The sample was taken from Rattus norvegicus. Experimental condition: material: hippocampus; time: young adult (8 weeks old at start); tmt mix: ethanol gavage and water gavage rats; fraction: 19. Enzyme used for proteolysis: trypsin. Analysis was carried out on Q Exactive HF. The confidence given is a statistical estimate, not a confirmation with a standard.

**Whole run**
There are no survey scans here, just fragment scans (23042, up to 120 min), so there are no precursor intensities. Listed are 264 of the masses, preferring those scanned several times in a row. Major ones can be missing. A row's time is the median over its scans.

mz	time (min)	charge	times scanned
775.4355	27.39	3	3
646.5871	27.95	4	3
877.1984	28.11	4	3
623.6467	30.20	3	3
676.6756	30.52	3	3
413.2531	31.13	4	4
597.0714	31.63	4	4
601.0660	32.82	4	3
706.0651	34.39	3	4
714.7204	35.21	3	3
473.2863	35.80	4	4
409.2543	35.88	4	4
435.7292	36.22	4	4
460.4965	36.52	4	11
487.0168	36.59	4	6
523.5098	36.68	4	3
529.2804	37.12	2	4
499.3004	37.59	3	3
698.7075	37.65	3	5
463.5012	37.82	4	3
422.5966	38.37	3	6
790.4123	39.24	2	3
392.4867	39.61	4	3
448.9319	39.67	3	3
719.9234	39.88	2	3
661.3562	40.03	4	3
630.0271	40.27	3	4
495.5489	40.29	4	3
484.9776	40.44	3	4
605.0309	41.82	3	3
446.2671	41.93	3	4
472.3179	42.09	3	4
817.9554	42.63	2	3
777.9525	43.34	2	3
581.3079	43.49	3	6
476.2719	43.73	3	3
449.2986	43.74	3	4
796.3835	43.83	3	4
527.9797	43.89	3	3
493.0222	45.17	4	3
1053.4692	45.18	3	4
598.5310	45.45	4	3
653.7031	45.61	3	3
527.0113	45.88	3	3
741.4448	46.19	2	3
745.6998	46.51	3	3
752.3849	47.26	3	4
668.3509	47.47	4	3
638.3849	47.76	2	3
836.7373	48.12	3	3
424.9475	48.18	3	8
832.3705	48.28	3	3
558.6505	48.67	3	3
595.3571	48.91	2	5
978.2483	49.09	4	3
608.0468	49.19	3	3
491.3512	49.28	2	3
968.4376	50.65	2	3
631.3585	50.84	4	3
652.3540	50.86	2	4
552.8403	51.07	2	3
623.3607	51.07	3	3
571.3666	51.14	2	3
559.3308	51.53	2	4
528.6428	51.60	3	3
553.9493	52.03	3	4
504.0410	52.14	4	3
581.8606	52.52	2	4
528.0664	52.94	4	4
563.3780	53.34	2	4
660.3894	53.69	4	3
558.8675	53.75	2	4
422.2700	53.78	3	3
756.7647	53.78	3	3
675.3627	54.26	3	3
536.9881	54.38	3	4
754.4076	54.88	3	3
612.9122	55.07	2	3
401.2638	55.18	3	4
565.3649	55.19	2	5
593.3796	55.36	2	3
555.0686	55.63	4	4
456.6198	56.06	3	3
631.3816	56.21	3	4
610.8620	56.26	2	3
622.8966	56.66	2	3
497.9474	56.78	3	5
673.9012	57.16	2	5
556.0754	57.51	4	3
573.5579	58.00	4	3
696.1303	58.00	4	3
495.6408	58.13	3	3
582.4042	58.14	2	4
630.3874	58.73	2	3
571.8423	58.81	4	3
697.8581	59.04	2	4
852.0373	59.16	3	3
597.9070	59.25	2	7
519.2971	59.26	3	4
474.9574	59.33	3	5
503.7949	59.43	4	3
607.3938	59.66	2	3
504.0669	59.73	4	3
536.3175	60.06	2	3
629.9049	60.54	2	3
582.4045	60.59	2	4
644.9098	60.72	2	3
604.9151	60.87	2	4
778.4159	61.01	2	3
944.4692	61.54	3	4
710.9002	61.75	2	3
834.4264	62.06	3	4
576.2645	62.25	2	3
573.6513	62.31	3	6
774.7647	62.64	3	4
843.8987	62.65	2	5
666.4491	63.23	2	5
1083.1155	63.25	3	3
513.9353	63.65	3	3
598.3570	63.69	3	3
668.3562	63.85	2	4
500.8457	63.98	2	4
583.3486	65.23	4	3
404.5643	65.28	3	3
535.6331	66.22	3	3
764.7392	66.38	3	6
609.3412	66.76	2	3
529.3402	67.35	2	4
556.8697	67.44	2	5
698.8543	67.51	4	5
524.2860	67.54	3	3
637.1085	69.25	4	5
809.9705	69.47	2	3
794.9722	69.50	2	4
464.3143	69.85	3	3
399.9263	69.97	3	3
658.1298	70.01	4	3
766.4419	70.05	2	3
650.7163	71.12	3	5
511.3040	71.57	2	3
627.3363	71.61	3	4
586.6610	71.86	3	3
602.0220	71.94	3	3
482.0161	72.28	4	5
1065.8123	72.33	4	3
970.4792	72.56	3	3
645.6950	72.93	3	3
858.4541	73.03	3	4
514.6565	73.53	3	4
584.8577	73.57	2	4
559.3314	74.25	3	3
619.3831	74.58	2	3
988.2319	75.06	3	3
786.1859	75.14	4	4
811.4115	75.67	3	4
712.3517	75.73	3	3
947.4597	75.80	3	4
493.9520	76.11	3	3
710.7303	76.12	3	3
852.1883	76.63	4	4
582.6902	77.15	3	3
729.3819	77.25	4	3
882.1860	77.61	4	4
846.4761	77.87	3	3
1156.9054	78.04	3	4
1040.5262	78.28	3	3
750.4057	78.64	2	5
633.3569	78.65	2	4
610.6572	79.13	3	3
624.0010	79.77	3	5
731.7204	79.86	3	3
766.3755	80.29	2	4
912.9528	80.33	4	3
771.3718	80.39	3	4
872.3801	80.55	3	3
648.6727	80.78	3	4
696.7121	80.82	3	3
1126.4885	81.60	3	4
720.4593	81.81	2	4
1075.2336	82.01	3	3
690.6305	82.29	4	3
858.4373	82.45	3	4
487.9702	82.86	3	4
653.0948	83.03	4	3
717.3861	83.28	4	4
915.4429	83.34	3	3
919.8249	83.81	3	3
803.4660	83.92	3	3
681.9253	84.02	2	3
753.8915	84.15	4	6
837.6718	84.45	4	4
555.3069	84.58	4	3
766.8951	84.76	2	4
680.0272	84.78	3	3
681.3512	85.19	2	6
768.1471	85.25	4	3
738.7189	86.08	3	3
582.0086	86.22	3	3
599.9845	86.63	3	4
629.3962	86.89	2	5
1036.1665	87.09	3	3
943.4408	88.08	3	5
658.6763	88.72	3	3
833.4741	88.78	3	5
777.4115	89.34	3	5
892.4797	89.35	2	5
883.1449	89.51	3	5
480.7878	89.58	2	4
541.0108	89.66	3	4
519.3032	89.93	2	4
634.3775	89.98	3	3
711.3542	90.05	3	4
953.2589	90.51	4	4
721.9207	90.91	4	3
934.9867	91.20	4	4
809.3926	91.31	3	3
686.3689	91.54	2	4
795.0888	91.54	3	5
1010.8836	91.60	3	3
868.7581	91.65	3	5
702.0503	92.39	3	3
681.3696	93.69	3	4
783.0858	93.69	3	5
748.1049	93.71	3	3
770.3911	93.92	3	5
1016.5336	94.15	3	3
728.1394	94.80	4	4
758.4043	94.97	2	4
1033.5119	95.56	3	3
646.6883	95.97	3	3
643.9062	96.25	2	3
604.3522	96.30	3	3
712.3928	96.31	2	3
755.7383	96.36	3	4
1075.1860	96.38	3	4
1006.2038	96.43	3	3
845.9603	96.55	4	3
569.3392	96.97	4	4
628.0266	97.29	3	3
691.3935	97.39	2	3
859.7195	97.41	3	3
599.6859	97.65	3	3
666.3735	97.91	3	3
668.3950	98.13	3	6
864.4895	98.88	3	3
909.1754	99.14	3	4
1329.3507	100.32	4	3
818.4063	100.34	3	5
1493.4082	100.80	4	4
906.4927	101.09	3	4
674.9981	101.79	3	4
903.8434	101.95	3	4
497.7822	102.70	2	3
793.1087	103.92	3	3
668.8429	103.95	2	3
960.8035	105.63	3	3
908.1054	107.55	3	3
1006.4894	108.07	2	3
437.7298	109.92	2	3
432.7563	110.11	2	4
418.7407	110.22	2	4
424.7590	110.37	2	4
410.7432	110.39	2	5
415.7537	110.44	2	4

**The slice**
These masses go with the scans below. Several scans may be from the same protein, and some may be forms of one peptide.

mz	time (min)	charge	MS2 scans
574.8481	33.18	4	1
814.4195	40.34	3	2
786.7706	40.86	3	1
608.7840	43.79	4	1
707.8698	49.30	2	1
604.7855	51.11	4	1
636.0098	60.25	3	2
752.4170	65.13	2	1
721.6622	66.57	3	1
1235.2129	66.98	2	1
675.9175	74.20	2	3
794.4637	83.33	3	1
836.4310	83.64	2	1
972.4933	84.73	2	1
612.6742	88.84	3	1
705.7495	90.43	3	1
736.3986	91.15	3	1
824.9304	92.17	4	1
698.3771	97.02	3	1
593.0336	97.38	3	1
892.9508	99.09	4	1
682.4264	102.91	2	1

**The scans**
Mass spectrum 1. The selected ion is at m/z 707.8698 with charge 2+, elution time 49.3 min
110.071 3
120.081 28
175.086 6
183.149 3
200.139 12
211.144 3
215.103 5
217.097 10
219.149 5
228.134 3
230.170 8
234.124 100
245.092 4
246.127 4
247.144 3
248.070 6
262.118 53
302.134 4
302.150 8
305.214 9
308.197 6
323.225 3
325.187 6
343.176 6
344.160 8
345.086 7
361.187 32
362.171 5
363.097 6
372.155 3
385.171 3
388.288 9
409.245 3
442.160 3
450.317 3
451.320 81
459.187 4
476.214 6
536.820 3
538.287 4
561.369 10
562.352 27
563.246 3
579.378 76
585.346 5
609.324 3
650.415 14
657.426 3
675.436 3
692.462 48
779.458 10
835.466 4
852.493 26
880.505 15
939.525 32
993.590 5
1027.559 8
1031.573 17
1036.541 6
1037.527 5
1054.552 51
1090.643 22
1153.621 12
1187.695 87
Fragment assignments:
imm. F: 120.08
int. VD: 215.10
int. FV-CO: 219.15
a2: 234.12
b2-NH3: 245.09
int. FV: 247.14
int. SC(cam): 248.07
b2: 262.12
int. VDS: 302.13
intact tag: 305.21
b3-H2O: 343.18
b3-NH3: 344.16
int. DSC(cam)-H2O: 345.09
b3: 361.19
int. FVD: 362.17
int. DSC(cam): 363.10
y1: 451.32
b4-NH3: 459.19
b4: 476.21
y2-H2O: 561.37
y2-NH3: 562.35
b5: 563.25
y2: 579.38
y3-NH3: 675.44
y3: 692.46
y4-NH3: 835.47
y4: 852.49
y5: 939.53
y6-H2O: 1036.54
y6-NH3: 1037.53
y6: 1054.55
y7: 1153.62
Best candidate: NFVDSC(cam)LQK(tmtpro)
Probability correct: 99%

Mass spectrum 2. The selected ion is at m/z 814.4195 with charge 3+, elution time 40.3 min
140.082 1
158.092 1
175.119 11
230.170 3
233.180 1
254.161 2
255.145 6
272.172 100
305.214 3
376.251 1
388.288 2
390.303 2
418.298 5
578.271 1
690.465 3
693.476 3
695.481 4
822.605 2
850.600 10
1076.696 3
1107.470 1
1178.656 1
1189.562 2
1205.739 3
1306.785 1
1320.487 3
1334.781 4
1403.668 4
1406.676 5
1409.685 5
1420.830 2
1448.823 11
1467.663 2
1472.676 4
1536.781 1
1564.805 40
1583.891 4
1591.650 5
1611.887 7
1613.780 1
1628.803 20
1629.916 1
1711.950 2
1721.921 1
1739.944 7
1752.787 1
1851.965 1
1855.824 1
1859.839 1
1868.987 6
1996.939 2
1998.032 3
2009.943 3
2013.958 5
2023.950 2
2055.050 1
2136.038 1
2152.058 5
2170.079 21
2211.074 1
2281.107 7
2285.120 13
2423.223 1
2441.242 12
Fragment assignments:
y1-NH3: 158.09
y1: 175.12
y2-H2O: 254.16
y2-NH3: 255.15
y2: 272.17
intact tag: 305.21
a1: 390.30
b1: 418.30
a2: 822.61
b2: 850.60
b4: 1076.70
y9: 1107.47
b5: 1205.74
a6: 1306.79
b6: 1334.78
a7: 1420.83
b7: 1448.82
a8: 1583.89
y13: 1591.65
b8: 1611.89
a9: 1711.95
b9-H2O: 1721.92
b9: 1739.94
b10-NH3: 1851.97
b10: 1868.99
b11: 1998.03
y14: 2023.95
b12: 2055.05
b13-H2O: 2152.06
b13: 2170.08
p: 2441.24
Best candidate: (tmtpro)-LK(tmtpro)PEEENYQEEGDPR
Probability correct: 99%

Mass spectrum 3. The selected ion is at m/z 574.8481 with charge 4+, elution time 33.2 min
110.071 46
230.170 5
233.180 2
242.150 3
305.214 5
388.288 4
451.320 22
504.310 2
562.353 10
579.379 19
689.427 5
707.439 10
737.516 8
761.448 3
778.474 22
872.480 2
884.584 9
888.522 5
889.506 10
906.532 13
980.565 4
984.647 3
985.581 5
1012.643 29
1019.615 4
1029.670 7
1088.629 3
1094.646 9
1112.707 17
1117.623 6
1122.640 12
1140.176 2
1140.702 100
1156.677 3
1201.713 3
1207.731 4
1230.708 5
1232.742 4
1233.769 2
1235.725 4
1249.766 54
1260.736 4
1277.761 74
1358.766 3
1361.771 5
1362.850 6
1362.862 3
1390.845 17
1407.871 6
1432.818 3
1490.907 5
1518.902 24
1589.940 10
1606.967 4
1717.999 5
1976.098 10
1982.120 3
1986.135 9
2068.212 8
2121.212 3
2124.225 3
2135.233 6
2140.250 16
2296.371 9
Fragment assignments:
imm. H: 110.07
int. IQ: 242.15
intact tag: 305.21
y1: 451.32
y2-NH3: 562.35
y2: 579.38
y3-H2O: 689.43
y3: 707.44
b1: 737.52
y4-NH3: 761.45
y4: 778.47
b2: 884.58
y5-NH3: 889.51
y5: 906.53
a3: 984.65
b3: 1012.64
y6: 1019.62
a4: 1112.71
b4: 1140.70
y7: 1156.68
a5: 1249.77
b5-NH3: 1260.74
b5: 1277.76
a6: 1362.85
b6: 1390.85
a7: 1490.91
b7: 1518.90
b8: 1589.94
b9: 1718.00
p: 2296.37
Best candidate: (tmtpro)-K(tmtpro)FQQHIQAQQK(tmtpro)
Probability correct: 99%

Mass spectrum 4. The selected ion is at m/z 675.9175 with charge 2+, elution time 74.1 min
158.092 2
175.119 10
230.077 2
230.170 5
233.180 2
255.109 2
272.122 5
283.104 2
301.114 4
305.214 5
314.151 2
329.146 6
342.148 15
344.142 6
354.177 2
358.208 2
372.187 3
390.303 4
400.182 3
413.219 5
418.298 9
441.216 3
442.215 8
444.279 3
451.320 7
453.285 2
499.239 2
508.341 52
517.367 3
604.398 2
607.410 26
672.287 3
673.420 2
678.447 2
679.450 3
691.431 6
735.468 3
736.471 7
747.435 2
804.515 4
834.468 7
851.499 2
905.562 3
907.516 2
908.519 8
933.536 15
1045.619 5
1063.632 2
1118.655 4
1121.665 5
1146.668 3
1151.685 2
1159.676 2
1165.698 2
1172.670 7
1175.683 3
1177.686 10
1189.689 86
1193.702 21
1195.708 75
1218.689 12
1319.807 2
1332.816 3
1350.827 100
Fragment assignments:
y1-NH3: 158.09
y1: 175.12
intact tag: 305.21
y3-NH3: 358.21
a1: 390.30
b1: 418.30
b2: 517.37
b3: 604.40
b4-H2O: 673.42
b4: 691.43
y7: 747.44
b5: 804.52
y8: 834.47
b6: 905.56
y9: 933.54
b8-H2O: 1045.62
b8: 1063.63
p: 1350.83
Best candidate: (tmtpro)-IVSSITASLR
Probability correct: 90%

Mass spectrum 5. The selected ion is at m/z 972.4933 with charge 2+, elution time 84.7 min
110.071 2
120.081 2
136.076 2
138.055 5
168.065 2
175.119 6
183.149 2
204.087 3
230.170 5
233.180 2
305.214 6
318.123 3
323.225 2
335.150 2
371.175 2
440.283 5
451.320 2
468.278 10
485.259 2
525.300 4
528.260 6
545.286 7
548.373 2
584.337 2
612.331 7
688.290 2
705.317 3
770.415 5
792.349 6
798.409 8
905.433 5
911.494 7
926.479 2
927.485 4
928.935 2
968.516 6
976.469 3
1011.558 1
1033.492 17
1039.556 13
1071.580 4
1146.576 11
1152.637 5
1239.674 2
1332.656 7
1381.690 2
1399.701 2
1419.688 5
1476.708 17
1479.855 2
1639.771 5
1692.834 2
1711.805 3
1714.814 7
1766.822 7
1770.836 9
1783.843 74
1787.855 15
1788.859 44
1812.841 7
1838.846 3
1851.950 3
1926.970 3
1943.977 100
Fragment assignments:
imm. Y: 136.08
y1: 175.12
intact tag: 305.21
y2-NH3: 318.12
y2: 335.15
int. C(cam)PI: 371.18
a1: 440.28
b1: 468.28
b2: 525.30
y4-NH3: 528.26
y4: 545.29
a3: 584.34
b3: 612.33
y5-NH3: 688.29
y5: 705.32
a4: 770.42
y6: 792.35
b4: 798.41
y7: 905.43
b5: 911.49
b6: 968.52
y8: 976.47
a7: 1011.56
y9: 1033.49
b7: 1039.56
y10: 1146.58
b8: 1152.64
b9: 1239.67
y11: 1332.66
b10-H2O: 1381.69
b10: 1399.70
y12: 1419.69
y13: 1476.71
p: 1943.98
Best candidate: (tmtpro)-YGSWLGAISC(cam)PIC(cam)R
Probability correct: 99%

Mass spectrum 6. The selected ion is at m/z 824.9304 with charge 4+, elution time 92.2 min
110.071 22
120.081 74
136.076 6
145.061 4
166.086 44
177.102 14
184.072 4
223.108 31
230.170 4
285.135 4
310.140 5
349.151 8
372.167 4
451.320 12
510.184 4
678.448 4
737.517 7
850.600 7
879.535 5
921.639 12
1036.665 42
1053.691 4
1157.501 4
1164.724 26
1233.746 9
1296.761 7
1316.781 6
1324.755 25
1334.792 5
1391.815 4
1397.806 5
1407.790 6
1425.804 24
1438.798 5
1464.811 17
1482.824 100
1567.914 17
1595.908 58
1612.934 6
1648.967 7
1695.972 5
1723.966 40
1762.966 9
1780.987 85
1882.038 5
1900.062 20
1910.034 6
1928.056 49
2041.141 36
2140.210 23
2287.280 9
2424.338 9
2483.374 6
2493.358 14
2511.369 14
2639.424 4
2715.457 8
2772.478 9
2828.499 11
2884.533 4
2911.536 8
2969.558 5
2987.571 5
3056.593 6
Fragment assignments:
imm. H: 110.07
imm. F: 120.08
int. GS: 145.06
y1: 166.09
y2: 223.11
int. FH: 285.14
y3: 310.14
y4-H2O: 349.15
int. FHS: 372.17
b1: 737.52
b2: 850.60
b3: 921.64
b4: 1036.67
y12: 1157.50
b5: 1164.72
a6: 1296.76
b6: 1324.76
a7: 1397.81
b7-H2O: 1407.79
b7: 1425.80
b8-H2O: 1464.81
b8: 1482.82
a9: 1567.91
b9: 1595.91
a10: 1695.97
b10: 1723.97
b11-H2O: 1762.97
b11: 1780.99
a12: 1900.06
b12-H2O: 1910.03
b12: 1928.06
b13: 2041.14
b14: 2140.21
b15: 2287.28
b16: 2424.34
a17: 2483.37
b17-H2O: 2493.36
b17: 2511.37
b19: 2715.46
b20: 2772.48
b23-H2O: 2969.56
b23: 2987.57
b24-H2O: 3056.59
Best candidate: (tmtpro)-K(tmtpro)LADQC(cam)TGLQGFLVFHSFGGGTGSGF
Probability correct: 99%

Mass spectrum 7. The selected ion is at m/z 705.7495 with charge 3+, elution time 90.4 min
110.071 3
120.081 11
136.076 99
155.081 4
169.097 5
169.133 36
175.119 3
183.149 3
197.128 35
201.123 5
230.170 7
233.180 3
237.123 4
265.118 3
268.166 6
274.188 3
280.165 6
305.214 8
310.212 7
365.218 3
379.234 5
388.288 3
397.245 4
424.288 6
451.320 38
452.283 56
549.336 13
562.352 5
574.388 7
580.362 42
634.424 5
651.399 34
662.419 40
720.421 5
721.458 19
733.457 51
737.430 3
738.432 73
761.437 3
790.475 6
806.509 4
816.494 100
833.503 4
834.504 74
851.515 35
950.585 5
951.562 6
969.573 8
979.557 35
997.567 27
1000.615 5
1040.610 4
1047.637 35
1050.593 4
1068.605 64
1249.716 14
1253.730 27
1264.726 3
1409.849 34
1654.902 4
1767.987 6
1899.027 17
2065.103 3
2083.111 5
Fragment assignments:
imm. F: 120.08
imm. Y: 136.08
int. AP: 169.10
int. PV-CO: 169.13
int. PV: 197.13
int. IS: 201.12
int. TY-CO: 237.12
int. TY: 265.12
int. APV: 268.17
intact tag: 305.21
int. PVI: 310.21
int. PVIS: 397.25
a1: 424.29
y1: 451.32
b1: 452.28
b2: 549.34
y2-H2O: 562.35
y2: 580.36
a3: 634.42
y3: 651.40
b3: 662.42
y4-H2O: 720.42
b4: 733.46
y4: 738.43
a5: 806.51
b5-H2O: 816.49
y5-H2O: 833.50
b5: 834.50
y5: 851.52
y6: 950.59
a6: 969.57
b6-H2O: 979.56
b6: 997.57
a7: 1040.61
y7: 1047.64
b7-H2O: 1050.59
b7: 1068.61
b9: 1264.73
Best candidate: (tmtpro)-FPLATYAPVISAEK(tmtpro)
Probability correct: 99%

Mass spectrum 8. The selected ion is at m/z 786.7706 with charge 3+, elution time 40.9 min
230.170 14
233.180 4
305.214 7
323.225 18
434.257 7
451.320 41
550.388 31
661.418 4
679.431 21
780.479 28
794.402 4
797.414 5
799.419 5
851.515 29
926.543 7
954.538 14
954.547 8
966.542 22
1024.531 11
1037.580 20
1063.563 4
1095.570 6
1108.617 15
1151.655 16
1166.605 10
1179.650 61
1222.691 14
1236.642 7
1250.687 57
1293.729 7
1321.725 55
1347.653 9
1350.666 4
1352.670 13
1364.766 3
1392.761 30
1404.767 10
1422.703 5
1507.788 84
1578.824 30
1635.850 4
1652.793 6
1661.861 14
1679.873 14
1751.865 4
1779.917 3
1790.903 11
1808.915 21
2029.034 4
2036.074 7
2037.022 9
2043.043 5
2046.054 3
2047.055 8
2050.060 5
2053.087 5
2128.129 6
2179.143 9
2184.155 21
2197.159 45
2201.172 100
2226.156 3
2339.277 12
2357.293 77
Fragment assignments:
intact tag: 305.21
y1: 451.32
y2: 550.39
b7: 1108.62
a8: 1151.66
b8: 1179.65
a9: 1222.69
b9: 1250.69
b14-H2O: 1790.90
b14: 1808.92
Best candidate: (tmtpro)-ATM(ox)QTVRAADTNEVVK(tmtpro)
Probability correct: 60%
Runners-up: (tmtpro)-ATM(ox)QTVRAADTNVEVK(tmtpro) (prob. 30%)

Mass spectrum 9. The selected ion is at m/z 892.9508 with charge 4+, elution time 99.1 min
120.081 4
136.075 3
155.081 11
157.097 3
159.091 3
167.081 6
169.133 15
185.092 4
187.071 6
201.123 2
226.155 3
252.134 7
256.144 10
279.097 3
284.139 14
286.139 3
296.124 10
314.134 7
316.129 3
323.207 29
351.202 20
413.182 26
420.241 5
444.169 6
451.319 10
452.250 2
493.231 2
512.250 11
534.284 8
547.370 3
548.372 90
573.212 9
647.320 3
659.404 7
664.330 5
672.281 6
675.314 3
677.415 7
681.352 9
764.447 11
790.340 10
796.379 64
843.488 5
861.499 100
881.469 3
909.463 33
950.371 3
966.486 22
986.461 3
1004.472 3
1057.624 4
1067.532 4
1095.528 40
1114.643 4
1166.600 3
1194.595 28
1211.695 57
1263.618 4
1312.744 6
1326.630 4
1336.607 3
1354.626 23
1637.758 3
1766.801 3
Fragment assignments:
imm. F: 120.08
imm. Y: 136.08
int. PG: 155.08
int. PS-CO: 157.10
imm. W: 159.09
int. PS-H2O: 167.08
int. PS: 185.09
int. GE: 187.07
int. PGP: 252.13
int. PW-CO: 256.14
int. YD: 279.10
int. PW: 284.14
int. DIG: 286.14
int. PSE-H2O: 296.12
int. PSE: 314.13
int. WE: 316.13
int. PGPV: 351.20
int. PWE: 413.18
b1: 420.24
int. C(cam)PW: 444.17
y1: 451.32
int. YDLT: 493.23
int. PWEV: 512.25
b2: 534.28
y2: 548.37
int. C(cam)PWE: 573.21
y3-H2O: 659.40
b3-NH3: 664.33
int. PWEVY: 675.31
y3: 677.42
b3: 681.35
y4: 764.45
int. PWEVYD: 790.34
b4: 796.38
y5-H2O: 843.49
y5: 861.50
a5: 881.47
b5: 909.46
b6: 966.49
y7: 1057.62
a7: 1067.53
b7: 1095.53
y8: 1114.64
a8: 1166.60
b8: 1194.60
y9: 1211.70
y10: 1312.74
a9: 1326.63
b9-H2O: 1336.61
b9: 1354.63
b11: 1637.76
b12: 1766.80
Best candidate: (tmtpro)-DNFDIGEVC(cam)PWEVYDLTPGPVPSEPK(tmtpro)
Probability correct: 99%

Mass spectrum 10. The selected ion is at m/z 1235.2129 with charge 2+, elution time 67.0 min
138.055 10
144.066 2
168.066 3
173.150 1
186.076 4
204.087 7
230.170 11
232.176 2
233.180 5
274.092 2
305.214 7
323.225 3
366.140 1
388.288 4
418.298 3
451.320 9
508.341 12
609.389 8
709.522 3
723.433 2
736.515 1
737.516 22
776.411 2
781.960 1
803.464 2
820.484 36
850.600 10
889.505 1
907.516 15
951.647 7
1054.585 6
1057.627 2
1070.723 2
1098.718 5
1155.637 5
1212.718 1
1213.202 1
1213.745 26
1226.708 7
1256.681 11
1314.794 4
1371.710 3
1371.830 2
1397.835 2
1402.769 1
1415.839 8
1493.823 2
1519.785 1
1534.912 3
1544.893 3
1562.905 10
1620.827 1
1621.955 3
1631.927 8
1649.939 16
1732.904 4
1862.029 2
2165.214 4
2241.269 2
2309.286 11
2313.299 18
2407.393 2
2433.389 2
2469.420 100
Fragment assignments:
intact tag: 305.21
y1: 451.32
y2: 508.34
y3: 609.39
a1: 709.52
y4: 723.43
b1: 737.52
b8++: 781.96
y5-NH3: 803.46
y5: 820.48
b2: 850.60
y6-H2O: 889.51
y6: 907.52
b3: 951.65
y7: 1054.59
a4: 1070.72
b4: 1098.72
y8: 1155.64
b5: 1213.75
p-NH3++: 1226.71
y9: 1256.68
b6: 1314.79
y10: 1371.71
b7-H2O: 1397.84
b7: 1415.84
a8: 1534.91
b8-H2O: 1544.89
b8: 1562.91
a9: 1621.96
b9-H2O: 1631.93
b9: 1649.94
y13: 1732.90
p: 2469.42
Best candidate: (tmtpro)-K(tmtpro)LTFDTTFSPNTGK(tmtpro)
Probability correct: 99%

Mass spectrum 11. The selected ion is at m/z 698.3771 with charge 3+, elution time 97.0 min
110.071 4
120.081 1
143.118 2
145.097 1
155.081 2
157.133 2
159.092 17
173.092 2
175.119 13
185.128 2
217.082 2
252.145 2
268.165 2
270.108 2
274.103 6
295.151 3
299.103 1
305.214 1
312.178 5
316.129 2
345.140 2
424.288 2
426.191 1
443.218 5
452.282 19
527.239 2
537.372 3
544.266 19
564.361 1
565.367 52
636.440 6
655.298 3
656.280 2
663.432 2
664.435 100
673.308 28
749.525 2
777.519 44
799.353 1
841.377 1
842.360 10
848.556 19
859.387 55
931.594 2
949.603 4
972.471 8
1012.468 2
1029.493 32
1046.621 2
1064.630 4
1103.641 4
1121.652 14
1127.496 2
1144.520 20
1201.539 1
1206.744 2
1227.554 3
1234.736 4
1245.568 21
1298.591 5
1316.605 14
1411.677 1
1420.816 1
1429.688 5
Fragment assignments:
imm. H: 110.07
imm. F: 120.08
int. AT-CO: 145.10
int. AT-H2O: 155.08
int. LA-CO: 157.13
imm. W: 159.09
int. AT: 173.09
y1: 175.12
int. LA: 185.13
int. TD: 217.08
int. TDG: 274.10
y2-NH3: 295.15
intact tag: 305.21
y2: 312.18
int. WE: 316.13
int. ATDG: 345.14
a1: 424.29
y3-NH3: 426.19
y3: 443.22
b1: 452.28
y4-NH3: 527.24
a2: 537.37
y4: 544.27
b2: 565.37
a3: 636.44
y5-H2O: 655.30
y5-NH3: 656.28
b3: 664.44
y5: 673.31
a4: 749.53
b4: 777.52
y6-H2O: 841.38
y6-NH3: 842.36
b5: 848.56
y6: 859.39
b6-H2O: 931.59
b6: 949.60
y7: 972.47
y8-NH3: 1012.47
y8: 1029.49
b7-H2O: 1046.62
b7: 1064.63
b8-H2O: 1103.64
b8: 1121.65
y9-NH3: 1127.50
y9: 1144.52
a9: 1206.74
y10-H2O: 1227.55
b9: 1234.74
y10: 1245.57
y11-H2O: 1298.59
y11: 1316.61
y12-H2O: 1411.68
b10: 1420.82
y12: 1429.69
Best candidate: (tmtpro)-FLVLATDGLWETMHR
Probability correct: 99%

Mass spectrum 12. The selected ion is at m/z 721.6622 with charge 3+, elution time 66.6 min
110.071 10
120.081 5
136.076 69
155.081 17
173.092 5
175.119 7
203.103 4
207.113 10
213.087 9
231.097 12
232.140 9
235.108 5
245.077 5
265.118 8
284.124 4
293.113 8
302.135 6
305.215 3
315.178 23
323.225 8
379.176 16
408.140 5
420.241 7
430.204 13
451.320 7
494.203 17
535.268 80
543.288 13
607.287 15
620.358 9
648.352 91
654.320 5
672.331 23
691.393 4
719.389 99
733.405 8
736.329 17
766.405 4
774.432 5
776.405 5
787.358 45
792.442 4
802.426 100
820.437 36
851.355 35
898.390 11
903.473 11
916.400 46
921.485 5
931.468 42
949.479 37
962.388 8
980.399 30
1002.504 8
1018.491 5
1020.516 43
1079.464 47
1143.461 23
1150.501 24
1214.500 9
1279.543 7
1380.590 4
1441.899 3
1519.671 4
Fragment assignments:
imm. Y: 136.08
int. AT-H2O: 155.08
int. AT: 173.09
y1: 175.12
int. TE-CO: 203.10
int. AY-CO: 207.11
int. TE-H2O: 213.09
int. TE: 231.10
y2: 232.14
int. AY: 235.11
int. ED: 245.08
int. YE-CO: 265.12
int. ATE-H2O: 284.12
int. YE: 293.11
int. ATE: 302.14
intact tag: 305.22
y3-CH4SO: 315.18
y3: 379.18
int. YED: 408.14
b1: 420.24
y4-CH4SO: 430.20
y4: 494.20
b2: 535.27
y5-CH4SO: 543.29
y5: 607.29
a3: 620.36
b3: 648.35
y6-CH4SO: 672.33
a4: 691.39
b4: 719.39
y6: 736.33
y7-CH4SO: 787.36
a5: 792.44
b5-H2O: 802.43
b5: 820.44
y7: 851.36
y8-CH4SO: 916.40
a6: 921.49
b6-H2O: 931.47
b6: 949.48
y8-H2O: 962.39
y8: 980.40
b7-H2O: 1002.50
b7: 1020.52
y9-CH4SO: 1079.46
y9: 1143.46
y10-CH4SO: 1150.50
y10: 1214.50
y11-CH4SO: 1279.54
y12-CH4SO: 1380.59
Best candidate: (tmtpro)-DDIATEAYEDELDM(ox)GR
Probability correct: 99%

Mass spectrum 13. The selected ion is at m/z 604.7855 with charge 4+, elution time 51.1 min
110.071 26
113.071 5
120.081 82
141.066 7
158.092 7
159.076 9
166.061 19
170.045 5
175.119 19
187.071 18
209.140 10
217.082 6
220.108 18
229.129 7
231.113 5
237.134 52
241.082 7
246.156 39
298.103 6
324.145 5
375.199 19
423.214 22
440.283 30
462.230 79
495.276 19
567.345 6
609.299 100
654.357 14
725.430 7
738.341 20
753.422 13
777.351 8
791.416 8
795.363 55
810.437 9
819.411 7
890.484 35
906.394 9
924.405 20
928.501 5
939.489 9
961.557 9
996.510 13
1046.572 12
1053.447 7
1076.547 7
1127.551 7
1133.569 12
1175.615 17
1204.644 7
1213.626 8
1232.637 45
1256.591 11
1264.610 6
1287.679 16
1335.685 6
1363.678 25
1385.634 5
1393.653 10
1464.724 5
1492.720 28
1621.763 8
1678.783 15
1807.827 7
Fragment assignments:
imm. H: 110.07
imm. F: 120.08
y1-NH3: 158.09
int. GE-CO: 159.08
y1: 175.12
int. GE: 187.07
int. SE: 217.08
y2-NH3: 229.13
y2: 246.16
int. HW: 324.15
y3: 375.20
y4: 462.23
b5++: 495.28
y5: 609.30
y6: 738.34
y7-H2O: 777.35
y7: 795.36
b4: 890.48
y8-H2O: 906.39
y8: 924.41
b6: 1046.57
y9: 1053.45
b7: 1175.62
a8: 1204.64
b8: 1232.64
a9: 1335.69
b9: 1363.68
a10: 1464.72
b10: 1492.72
b11: 1621.76
b12: 1678.78
b13: 1807.83
Best candidate: (tmtpro)-VHWYVGEGMEEGEFSEAR
Probability correct: 99%

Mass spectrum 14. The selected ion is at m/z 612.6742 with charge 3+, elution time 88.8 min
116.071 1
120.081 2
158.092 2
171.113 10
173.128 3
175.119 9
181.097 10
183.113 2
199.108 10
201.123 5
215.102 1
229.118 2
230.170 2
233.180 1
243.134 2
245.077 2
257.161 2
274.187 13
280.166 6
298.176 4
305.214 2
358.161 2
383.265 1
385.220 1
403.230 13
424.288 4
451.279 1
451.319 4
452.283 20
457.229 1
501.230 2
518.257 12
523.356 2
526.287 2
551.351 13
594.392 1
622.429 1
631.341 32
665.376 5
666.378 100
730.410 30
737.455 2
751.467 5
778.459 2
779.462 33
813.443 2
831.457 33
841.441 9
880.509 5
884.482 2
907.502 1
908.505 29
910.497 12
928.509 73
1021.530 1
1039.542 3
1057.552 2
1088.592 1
Fragment assignments:
imm. F: 120.08
y1-NH3: 158.09
int. PT-CO: 171.11
int. TV-CO: 173.13
y1: 175.12
int. PT-H2O: 181.10
int. TV-H2O: 183.11
int. PT: 199.11
int. TV: 201.12
int. VD: 215.10
int. DL: 229.12
int. LE: 243.13
int. DE: 245.08
y2-NH3: 257.16
y2: 274.19
int. PTV-H2O: 280.17
int. PTV: 298.18
intact tag: 305.21
int. DLE: 358.16
y3-H2O: 385.22
y3: 403.23
a1: 424.29
b1: 452.28
int. VDLE: 457.23
y4-NH3: 501.23
y4: 518.26
a2: 523.36
int. PTVID: 526.29
b2: 551.35
y5: 631.34
b3: 666.38
y6: 730.41
a4: 751.47
b4: 779.46
y7-H2O: 813.44
y7: 831.46
a5: 880.51
b5: 908.51
y8-H2O: 910.50
y8: 928.51
y9-H2O: 1039.54
y9: 1057.55
b7-H2O: 1088.59
Best candidate: (tmtpro)-FVDLEPTVIDEVR
Probability correct: 99%

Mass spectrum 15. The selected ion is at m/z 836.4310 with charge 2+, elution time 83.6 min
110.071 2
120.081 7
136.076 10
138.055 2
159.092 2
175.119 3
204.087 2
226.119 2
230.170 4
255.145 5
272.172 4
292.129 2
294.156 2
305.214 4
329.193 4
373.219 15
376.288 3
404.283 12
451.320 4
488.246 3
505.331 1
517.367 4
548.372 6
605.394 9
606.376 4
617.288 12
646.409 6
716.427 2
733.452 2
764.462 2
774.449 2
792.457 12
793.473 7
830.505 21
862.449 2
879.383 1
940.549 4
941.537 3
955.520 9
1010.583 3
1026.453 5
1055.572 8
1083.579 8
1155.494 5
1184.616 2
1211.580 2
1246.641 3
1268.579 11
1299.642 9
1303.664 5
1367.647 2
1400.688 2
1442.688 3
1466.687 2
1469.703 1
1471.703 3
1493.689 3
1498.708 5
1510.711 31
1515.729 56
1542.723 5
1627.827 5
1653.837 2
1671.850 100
Fragment assignments:
imm. F: 120.08
y1: 175.12
y2-NH3: 255.15
y2: 272.17
intact tag: 305.21
y3: 373.22
a1: 376.29
b1: 404.28
y4: 488.25
b2: 517.37
y5: 617.29
b3: 646.41
b4: 793.47
y7: 879.38
b5: 940.55
y8: 1026.45
b6: 1055.57
y9: 1155.49
b7: 1184.62
y10: 1268.58
b8: 1299.64
b9: 1400.69
p: 1671.85
Best candidate: (tmtpro)-VIEFFDEDTPR
Probability correct: 99%

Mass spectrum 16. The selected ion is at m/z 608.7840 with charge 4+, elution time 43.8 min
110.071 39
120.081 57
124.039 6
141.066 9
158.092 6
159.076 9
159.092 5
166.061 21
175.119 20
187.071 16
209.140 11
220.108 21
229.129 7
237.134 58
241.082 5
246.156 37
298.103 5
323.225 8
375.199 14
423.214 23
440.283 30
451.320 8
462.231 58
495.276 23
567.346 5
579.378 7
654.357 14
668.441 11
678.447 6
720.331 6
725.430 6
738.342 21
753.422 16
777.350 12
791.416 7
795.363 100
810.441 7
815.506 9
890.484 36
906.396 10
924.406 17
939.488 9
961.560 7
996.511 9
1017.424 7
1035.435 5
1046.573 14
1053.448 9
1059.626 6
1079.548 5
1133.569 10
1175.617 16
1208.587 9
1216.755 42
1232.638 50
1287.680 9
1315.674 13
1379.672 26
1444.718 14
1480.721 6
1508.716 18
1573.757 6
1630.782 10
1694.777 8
Against scan 13, this peptide measures about 15.99 Da heavier. The peaks in common include scan 13's y1, y2, y3, y4, y6, y7, y8 and y9. Moved by the same mass: scan 13's b9 to 1379.67, b10 to 1508.72, b12 to 1694.78.
Fragment assignments:
imm. H: 110.07
imm. F: 120.08
y1-NH3: 158.09
int. GE-CO: 159.08
imm. W: 159.09
y1: 175.12
int. GE: 187.07
y2-NH3: 229.13
y2: 246.16
y3: 375.20
y4: 462.23
b5++: 495.28
y6-H2O: 720.33
y6: 738.34
y7-H2O: 777.35
y7: 795.36
b4: 890.48
y8-H2O: 906.40
y8: 924.41
y9-H2O: 1035.44
b6: 1046.57
y9: 1053.45
b7: 1175.62
b8: 1232.64
b9-CH4SO: 1315.67
b9: 1379.67
b10-CH4SO: 1444.72
a10: 1480.72
b10: 1508.72
b11-CH4SO: 1573.76
b12-CH4SO: 1630.78
b12: 1694.78
Best candidate: (tmtpro)-VHWYVGEGM(ox)EEGEFSEAR
Probability correct: 99%

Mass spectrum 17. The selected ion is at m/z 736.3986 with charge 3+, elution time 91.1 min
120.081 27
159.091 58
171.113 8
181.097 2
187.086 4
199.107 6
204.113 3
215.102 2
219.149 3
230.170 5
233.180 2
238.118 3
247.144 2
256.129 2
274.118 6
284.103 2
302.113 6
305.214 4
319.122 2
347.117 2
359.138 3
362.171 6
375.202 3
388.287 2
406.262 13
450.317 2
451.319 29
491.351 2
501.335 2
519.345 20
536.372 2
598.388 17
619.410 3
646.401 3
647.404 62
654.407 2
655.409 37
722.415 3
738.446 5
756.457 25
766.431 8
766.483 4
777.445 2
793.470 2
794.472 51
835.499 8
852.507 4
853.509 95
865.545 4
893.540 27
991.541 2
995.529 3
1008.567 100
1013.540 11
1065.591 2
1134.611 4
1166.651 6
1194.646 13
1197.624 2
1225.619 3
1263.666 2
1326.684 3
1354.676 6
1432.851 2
Fragment assignments:
imm. F: 120.08
imm. W: 159.09
int. PT-CO: 171.11
int. PT-H2O: 181.10
int. PT: 199.11
int. VD: 215.10
int. FV-CO: 219.15
int. PTG-H2O: 238.12
int. FV: 247.14
int. PTG: 256.13
int. DW-CO: 274.12
int. DW: 302.11
intact tag: 305.21
int. WC(cam)-CO: 319.12
int. WC(cam): 347.12
int. C(cam)PT: 359.14
int. FVD: 362.17
int. QFV: 375.20
b1: 406.26
y1: 451.32
a2: 491.35
b2-H2O: 501.34
b2: 519.35
y2: 598.39
a3: 619.41
b3: 647.40
y3: 655.41
y4-H2O: 738.45
y4: 756.46
b4-NH3: 777.45
b4: 794.47
y5-H2O: 835.50
y5: 853.51
a5: 865.55
b5: 893.54
b6-NH3: 991.54
y6-H2O: 995.53
b6: 1008.57
y6: 1013.54
a7: 1166.65
b7: 1194.65
a8: 1326.68
b8: 1354.68
Best candidate: (tmtpro)-TIQFVDWC(cam)PTGFK(tmtpro)
Probability correct: 99%

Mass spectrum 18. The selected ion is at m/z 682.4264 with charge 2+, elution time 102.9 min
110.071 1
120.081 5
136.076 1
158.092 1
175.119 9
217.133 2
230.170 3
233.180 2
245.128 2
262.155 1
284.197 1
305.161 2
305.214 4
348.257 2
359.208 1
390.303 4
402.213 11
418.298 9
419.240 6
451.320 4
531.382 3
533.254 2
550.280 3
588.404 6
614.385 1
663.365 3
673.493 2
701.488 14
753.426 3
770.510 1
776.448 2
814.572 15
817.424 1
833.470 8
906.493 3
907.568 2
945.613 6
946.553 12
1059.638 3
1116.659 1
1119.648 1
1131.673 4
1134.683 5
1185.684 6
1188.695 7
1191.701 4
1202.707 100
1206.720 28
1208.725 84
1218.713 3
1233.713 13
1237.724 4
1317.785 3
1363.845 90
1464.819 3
Fragment assignments:
imm. F: 120.08
y1-NH3: 158.09
y1: 175.12
int. LGL: 284.20
y2-NH3: 305.16
intact tag: 305.21
a1: 390.30
y3-NH3: 402.21
b1: 418.30
y3: 419.24
b2: 531.38
y4-NH3: 533.25
y4: 550.28
b3: 588.40
y5: 663.37
a4: 673.49
b4: 701.49
y6: 776.45
b5: 814.57
y7: 833.47
b6: 945.61
y8: 946.55
p: 1363.85
Best candidate: (tmtpro)-LLGLLMPFR
Probability correct: 99%

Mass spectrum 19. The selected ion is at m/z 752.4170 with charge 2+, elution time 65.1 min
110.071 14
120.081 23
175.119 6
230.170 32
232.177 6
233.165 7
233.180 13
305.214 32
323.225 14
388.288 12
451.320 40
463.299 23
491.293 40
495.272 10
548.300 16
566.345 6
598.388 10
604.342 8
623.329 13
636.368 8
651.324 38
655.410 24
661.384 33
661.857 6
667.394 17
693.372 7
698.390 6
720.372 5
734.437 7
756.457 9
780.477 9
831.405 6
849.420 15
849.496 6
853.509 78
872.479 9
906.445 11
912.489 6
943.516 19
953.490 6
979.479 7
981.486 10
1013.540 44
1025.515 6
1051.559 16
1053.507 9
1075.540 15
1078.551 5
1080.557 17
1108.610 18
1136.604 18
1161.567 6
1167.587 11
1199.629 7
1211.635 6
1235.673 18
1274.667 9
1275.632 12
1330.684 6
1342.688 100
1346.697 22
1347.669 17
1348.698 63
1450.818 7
Against scan 17, the neutral mass is about 703.35 Da lighter. The peaks in common include scan 17's y1, y2, y3, y4, y5 and y6. Shifted by that mass: scan 17's b7 to 491.29 (b1 here), b8 to 651.32 (b2 here).
Fragment assignments:
imm. F: 120.08
intact tag: 305.21
y1: 451.32
a1: 463.30
b1: 491.29
y2: 598.39
a2: 623.33
b2: 651.32
y3: 655.41
y4: 756.46
b4: 849.42
y5: 853.51
b5: 906.45
y6: 1013.54
a6: 1025.52
b6: 1053.51
Best candidate: (tmtpro)-WC(cam)PTGFK(tmtpro)
Probability correct: 99%

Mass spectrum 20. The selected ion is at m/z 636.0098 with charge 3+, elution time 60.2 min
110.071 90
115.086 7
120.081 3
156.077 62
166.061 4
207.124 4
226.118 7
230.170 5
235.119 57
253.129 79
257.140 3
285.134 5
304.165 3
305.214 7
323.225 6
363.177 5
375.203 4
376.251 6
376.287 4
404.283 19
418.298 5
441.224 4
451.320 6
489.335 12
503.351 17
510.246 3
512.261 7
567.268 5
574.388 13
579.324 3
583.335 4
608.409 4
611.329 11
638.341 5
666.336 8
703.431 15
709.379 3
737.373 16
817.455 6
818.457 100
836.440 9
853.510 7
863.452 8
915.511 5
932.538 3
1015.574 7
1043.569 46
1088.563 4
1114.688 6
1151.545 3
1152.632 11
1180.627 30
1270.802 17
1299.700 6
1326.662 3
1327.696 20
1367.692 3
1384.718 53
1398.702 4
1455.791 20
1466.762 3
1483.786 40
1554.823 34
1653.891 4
Fragment assignments:
imm. H: 110.07
imm. F: 120.08
y1: 156.08
int. PQ: 226.12
y2-H2O: 235.12
y2: 253.13
int. HF-CO: 257.14
int. HF: 285.13
int. FGV: 304.17
intact tag: 305.21
int. PQH: 363.18
int. FGVA: 375.20
a1: 376.29
b1: 404.28
int. HFGV: 441.22
b2: 503.35
int. PQHF: 510.25
int. PQHFG: 567.27
b3: 574.39
y6: 579.32
int. PQHFGV: 666.34
b4: 703.43
b5: 818.46
y8: 863.45
b6: 915.51
a7: 1015.57
b7: 1043.57
y10: 1088.56
a8: 1152.63
b8: 1180.63
a9: 1299.70
b9: 1327.70
b10-NH3: 1367.69
b10: 1384.72
a11: 1455.79
b11-NH3: 1466.76
b11: 1483.79
b12: 1554.82
b13: 1653.89
Best candidate: (tmtpro)-VVAEDPQHFGVAVPH
Probability correct: 99%

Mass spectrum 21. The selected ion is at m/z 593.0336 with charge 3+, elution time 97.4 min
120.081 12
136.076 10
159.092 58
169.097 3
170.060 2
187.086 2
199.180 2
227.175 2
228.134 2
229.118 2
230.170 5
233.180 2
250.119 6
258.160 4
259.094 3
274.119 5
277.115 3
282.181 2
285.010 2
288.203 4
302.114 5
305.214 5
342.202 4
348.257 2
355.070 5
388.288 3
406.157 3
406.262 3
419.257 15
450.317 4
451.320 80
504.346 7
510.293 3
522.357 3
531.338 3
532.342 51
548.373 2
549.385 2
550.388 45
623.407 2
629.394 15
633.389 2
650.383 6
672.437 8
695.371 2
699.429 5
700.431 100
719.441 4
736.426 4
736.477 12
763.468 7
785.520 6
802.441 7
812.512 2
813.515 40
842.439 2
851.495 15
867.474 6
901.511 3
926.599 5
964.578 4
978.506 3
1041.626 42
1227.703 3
Fragment assignments:
imm. W: 159.09
int. PA: 169.10
int. IL-CO: 199.18
int. IL: 227.18
int. LD: 229.12
int. DW-CO: 274.12
int. LPA: 282.18
int. DW: 302.11
intact tag: 305.21
int. ILD: 342.20
b1: 419.26
y1: 451.32
a2: 504.35
int. PAILD: 510.29
b2: 532.34
y2: 550.39
b3: 629.39
a4: 672.44
b4: 700.43
y3-NH3: 719.44
a5: 785.52
b5: 813.52
y4: 851.50
b6: 926.60
y5: 964.58
b7: 1041.63
b8: 1227.70
Best candidate: (tmtpro)-NLPAILDWVK(tmtpro)
Probability correct: 99%

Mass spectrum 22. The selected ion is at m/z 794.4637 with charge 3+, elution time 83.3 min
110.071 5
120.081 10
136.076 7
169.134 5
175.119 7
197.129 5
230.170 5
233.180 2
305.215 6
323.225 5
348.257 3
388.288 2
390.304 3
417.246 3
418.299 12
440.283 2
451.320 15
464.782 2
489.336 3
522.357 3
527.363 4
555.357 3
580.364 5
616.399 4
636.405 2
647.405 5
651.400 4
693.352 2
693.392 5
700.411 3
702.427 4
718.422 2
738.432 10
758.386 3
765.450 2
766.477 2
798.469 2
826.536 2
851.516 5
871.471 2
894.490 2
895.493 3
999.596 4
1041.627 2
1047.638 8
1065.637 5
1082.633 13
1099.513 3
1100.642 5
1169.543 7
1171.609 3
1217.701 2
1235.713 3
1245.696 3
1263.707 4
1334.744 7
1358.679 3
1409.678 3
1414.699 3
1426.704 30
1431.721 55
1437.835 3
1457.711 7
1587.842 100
Compared with scan 7, this peptide measures about 266.14 Da heavier. Recurring here: scan 7's y1, y2, y3, y4, y5 and y7. Moved by the same mass: that scan's b4 to 999.60 (b6 here), b5 to 1100.64 (b7 here), b6 to 1263.71 (b8 here), b7 to 1334.74 (b9 here).
Fragment assignments:
imm. H: 110.07
imm. F: 120.08
imm. Y: 136.08
intact tag: 305.22
a1: 390.30
b1: 418.30
y1: 451.32
b5++: 464.78
a2: 527.36
b2: 555.36
y2: 580.36
y3: 651.40
b3: 702.43
y4: 738.43
y5: 851.52
b6: 999.60
y7: 1047.64
b7-H2O: 1082.63
b7: 1100.64
a8: 1235.71
b8-H2O: 1245.70
b8: 1263.71
b9: 1334.74
Best candidate: (tmtpro)-IHFP(ox)LATYAPVISAEK(tmtpro)
Probability correct: 60%
Runners-up: another sequence or form (prob. 40%)

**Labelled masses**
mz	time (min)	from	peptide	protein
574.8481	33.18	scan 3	(tmtpro)-K(tmtpro)FQQHIQAQQK(tmtpro)	Taok1
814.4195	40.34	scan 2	(tmtpro)-LK(tmtpro)PEEENYQEEGDPR	Taok1
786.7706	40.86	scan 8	(tmtpro)-ATM(ox)QTVRAADTNEVVK(tmtpro) (uncertain)	Inpp5a, if the peptide is right
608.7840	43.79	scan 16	(tmtpro)-VHWYVGEGM(ox)EEGEFSEAR	Tuba1a (or a close relative)
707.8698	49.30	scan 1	NFVDSC(cam)LQK(tmtpro)	Taok1 (or a close relative)
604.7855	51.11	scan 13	(tmtpro)-VHWYVGEGMEEGEFSEAR	Tuba1a (or a close relative)
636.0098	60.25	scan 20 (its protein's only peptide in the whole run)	(tmtpro)-VVAEDPQHFGVAVPH	Mpp3 (rests on one peptide)
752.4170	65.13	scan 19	(tmtpro)-WC(cam)PTGFK(tmtpro)	Tuba1a (or a close relative)
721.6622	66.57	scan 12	(tmtpro)-DDIATEAYEDELDM(ox)GR	Gpr158
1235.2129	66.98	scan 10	(tmtpro)-K(tmtpro)LTFDTTFSPNTGK(tmtpro)	Vdac2
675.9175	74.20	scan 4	(tmtpro)-IVSSITASLR	Tuba1a (or a close relative)
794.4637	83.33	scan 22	(tmtpro)-IHFP(ox)LATYAPVISAEK(tmtpro) (uncertain)	Tuba1a (or a close relative), if the peptide is right
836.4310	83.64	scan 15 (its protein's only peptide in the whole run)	(tmtpro)-VIEFFDEDTPR	Cep170b (rests on one peptide)
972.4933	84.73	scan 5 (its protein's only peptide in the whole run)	(tmtpro)-YGSWLGAISC(cam)PIC(cam)R	Rnf170 (rests on one peptide)
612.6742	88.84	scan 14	(tmtpro)-FVDLEPTVIDEVR	Tuba1a (or a close relative)
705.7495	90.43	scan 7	(tmtpro)-FPLATYAPVISAEK(tmtpro)	Tuba1a (or a close relative)
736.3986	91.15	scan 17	(tmtpro)-TIQFVDWC(cam)PTGFK(tmtpro)	Tuba1a (or a close relative)
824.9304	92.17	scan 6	(tmtpro)-K(tmtpro)LADQC(cam)TGLQGFLVFHSFGGGTGSGF	Tuba1a (or a close relative)
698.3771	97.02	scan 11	(tmtpro)-FLVLATDGLWETMHR	Pdp1
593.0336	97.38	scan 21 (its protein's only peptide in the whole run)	(tmtpro)-NLPAILDWVK(tmtpro)	Plcxd2 (rests on one peptide)
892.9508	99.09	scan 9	(tmtpro)-DNFDIGEVC(cam)PWEVYDLTPGPVPSEPK(tmtpro)	Gpr158
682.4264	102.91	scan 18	(tmtpro)-LLGLLMPFR	Pdp1

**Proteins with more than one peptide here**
- Scans 1, 2 and 3: 3 peptides of Serine/threonine-protein kinase TAO1 (Taok1, O88664). These scans cover residues 256-264, 399-413 and 535-545 of its 1001 residues. 1 of the peptides could also come from a close relative.
- Scans 4, 6, 7, 13, 14, 16, 17 and 19: 7 peptides of Tubulin alpha-1A chain (Tuba1a, P68370). These scans cover residues 67-79, 124-149, 234-243, 267-280, 340-352 and 405-422 of its 451 residues. Each could also come from a close relative. Scan 22 may belong here too.
- Scans 9 and 12: 2 peptides of Metabotropic glycine receptor (Gpr158, D4A6L0). These scans cover residues 676-691 and 995-1020 of its 1202 residues.
- Scans 11 and 18: 2 peptides of [Pyruvate dehydrogenase [acetyl-transferring]]-phosphatase 1, mitochondrial (Pdp1, O88483). These scans cover residues 343-351 and 412-426 of its 538 residues.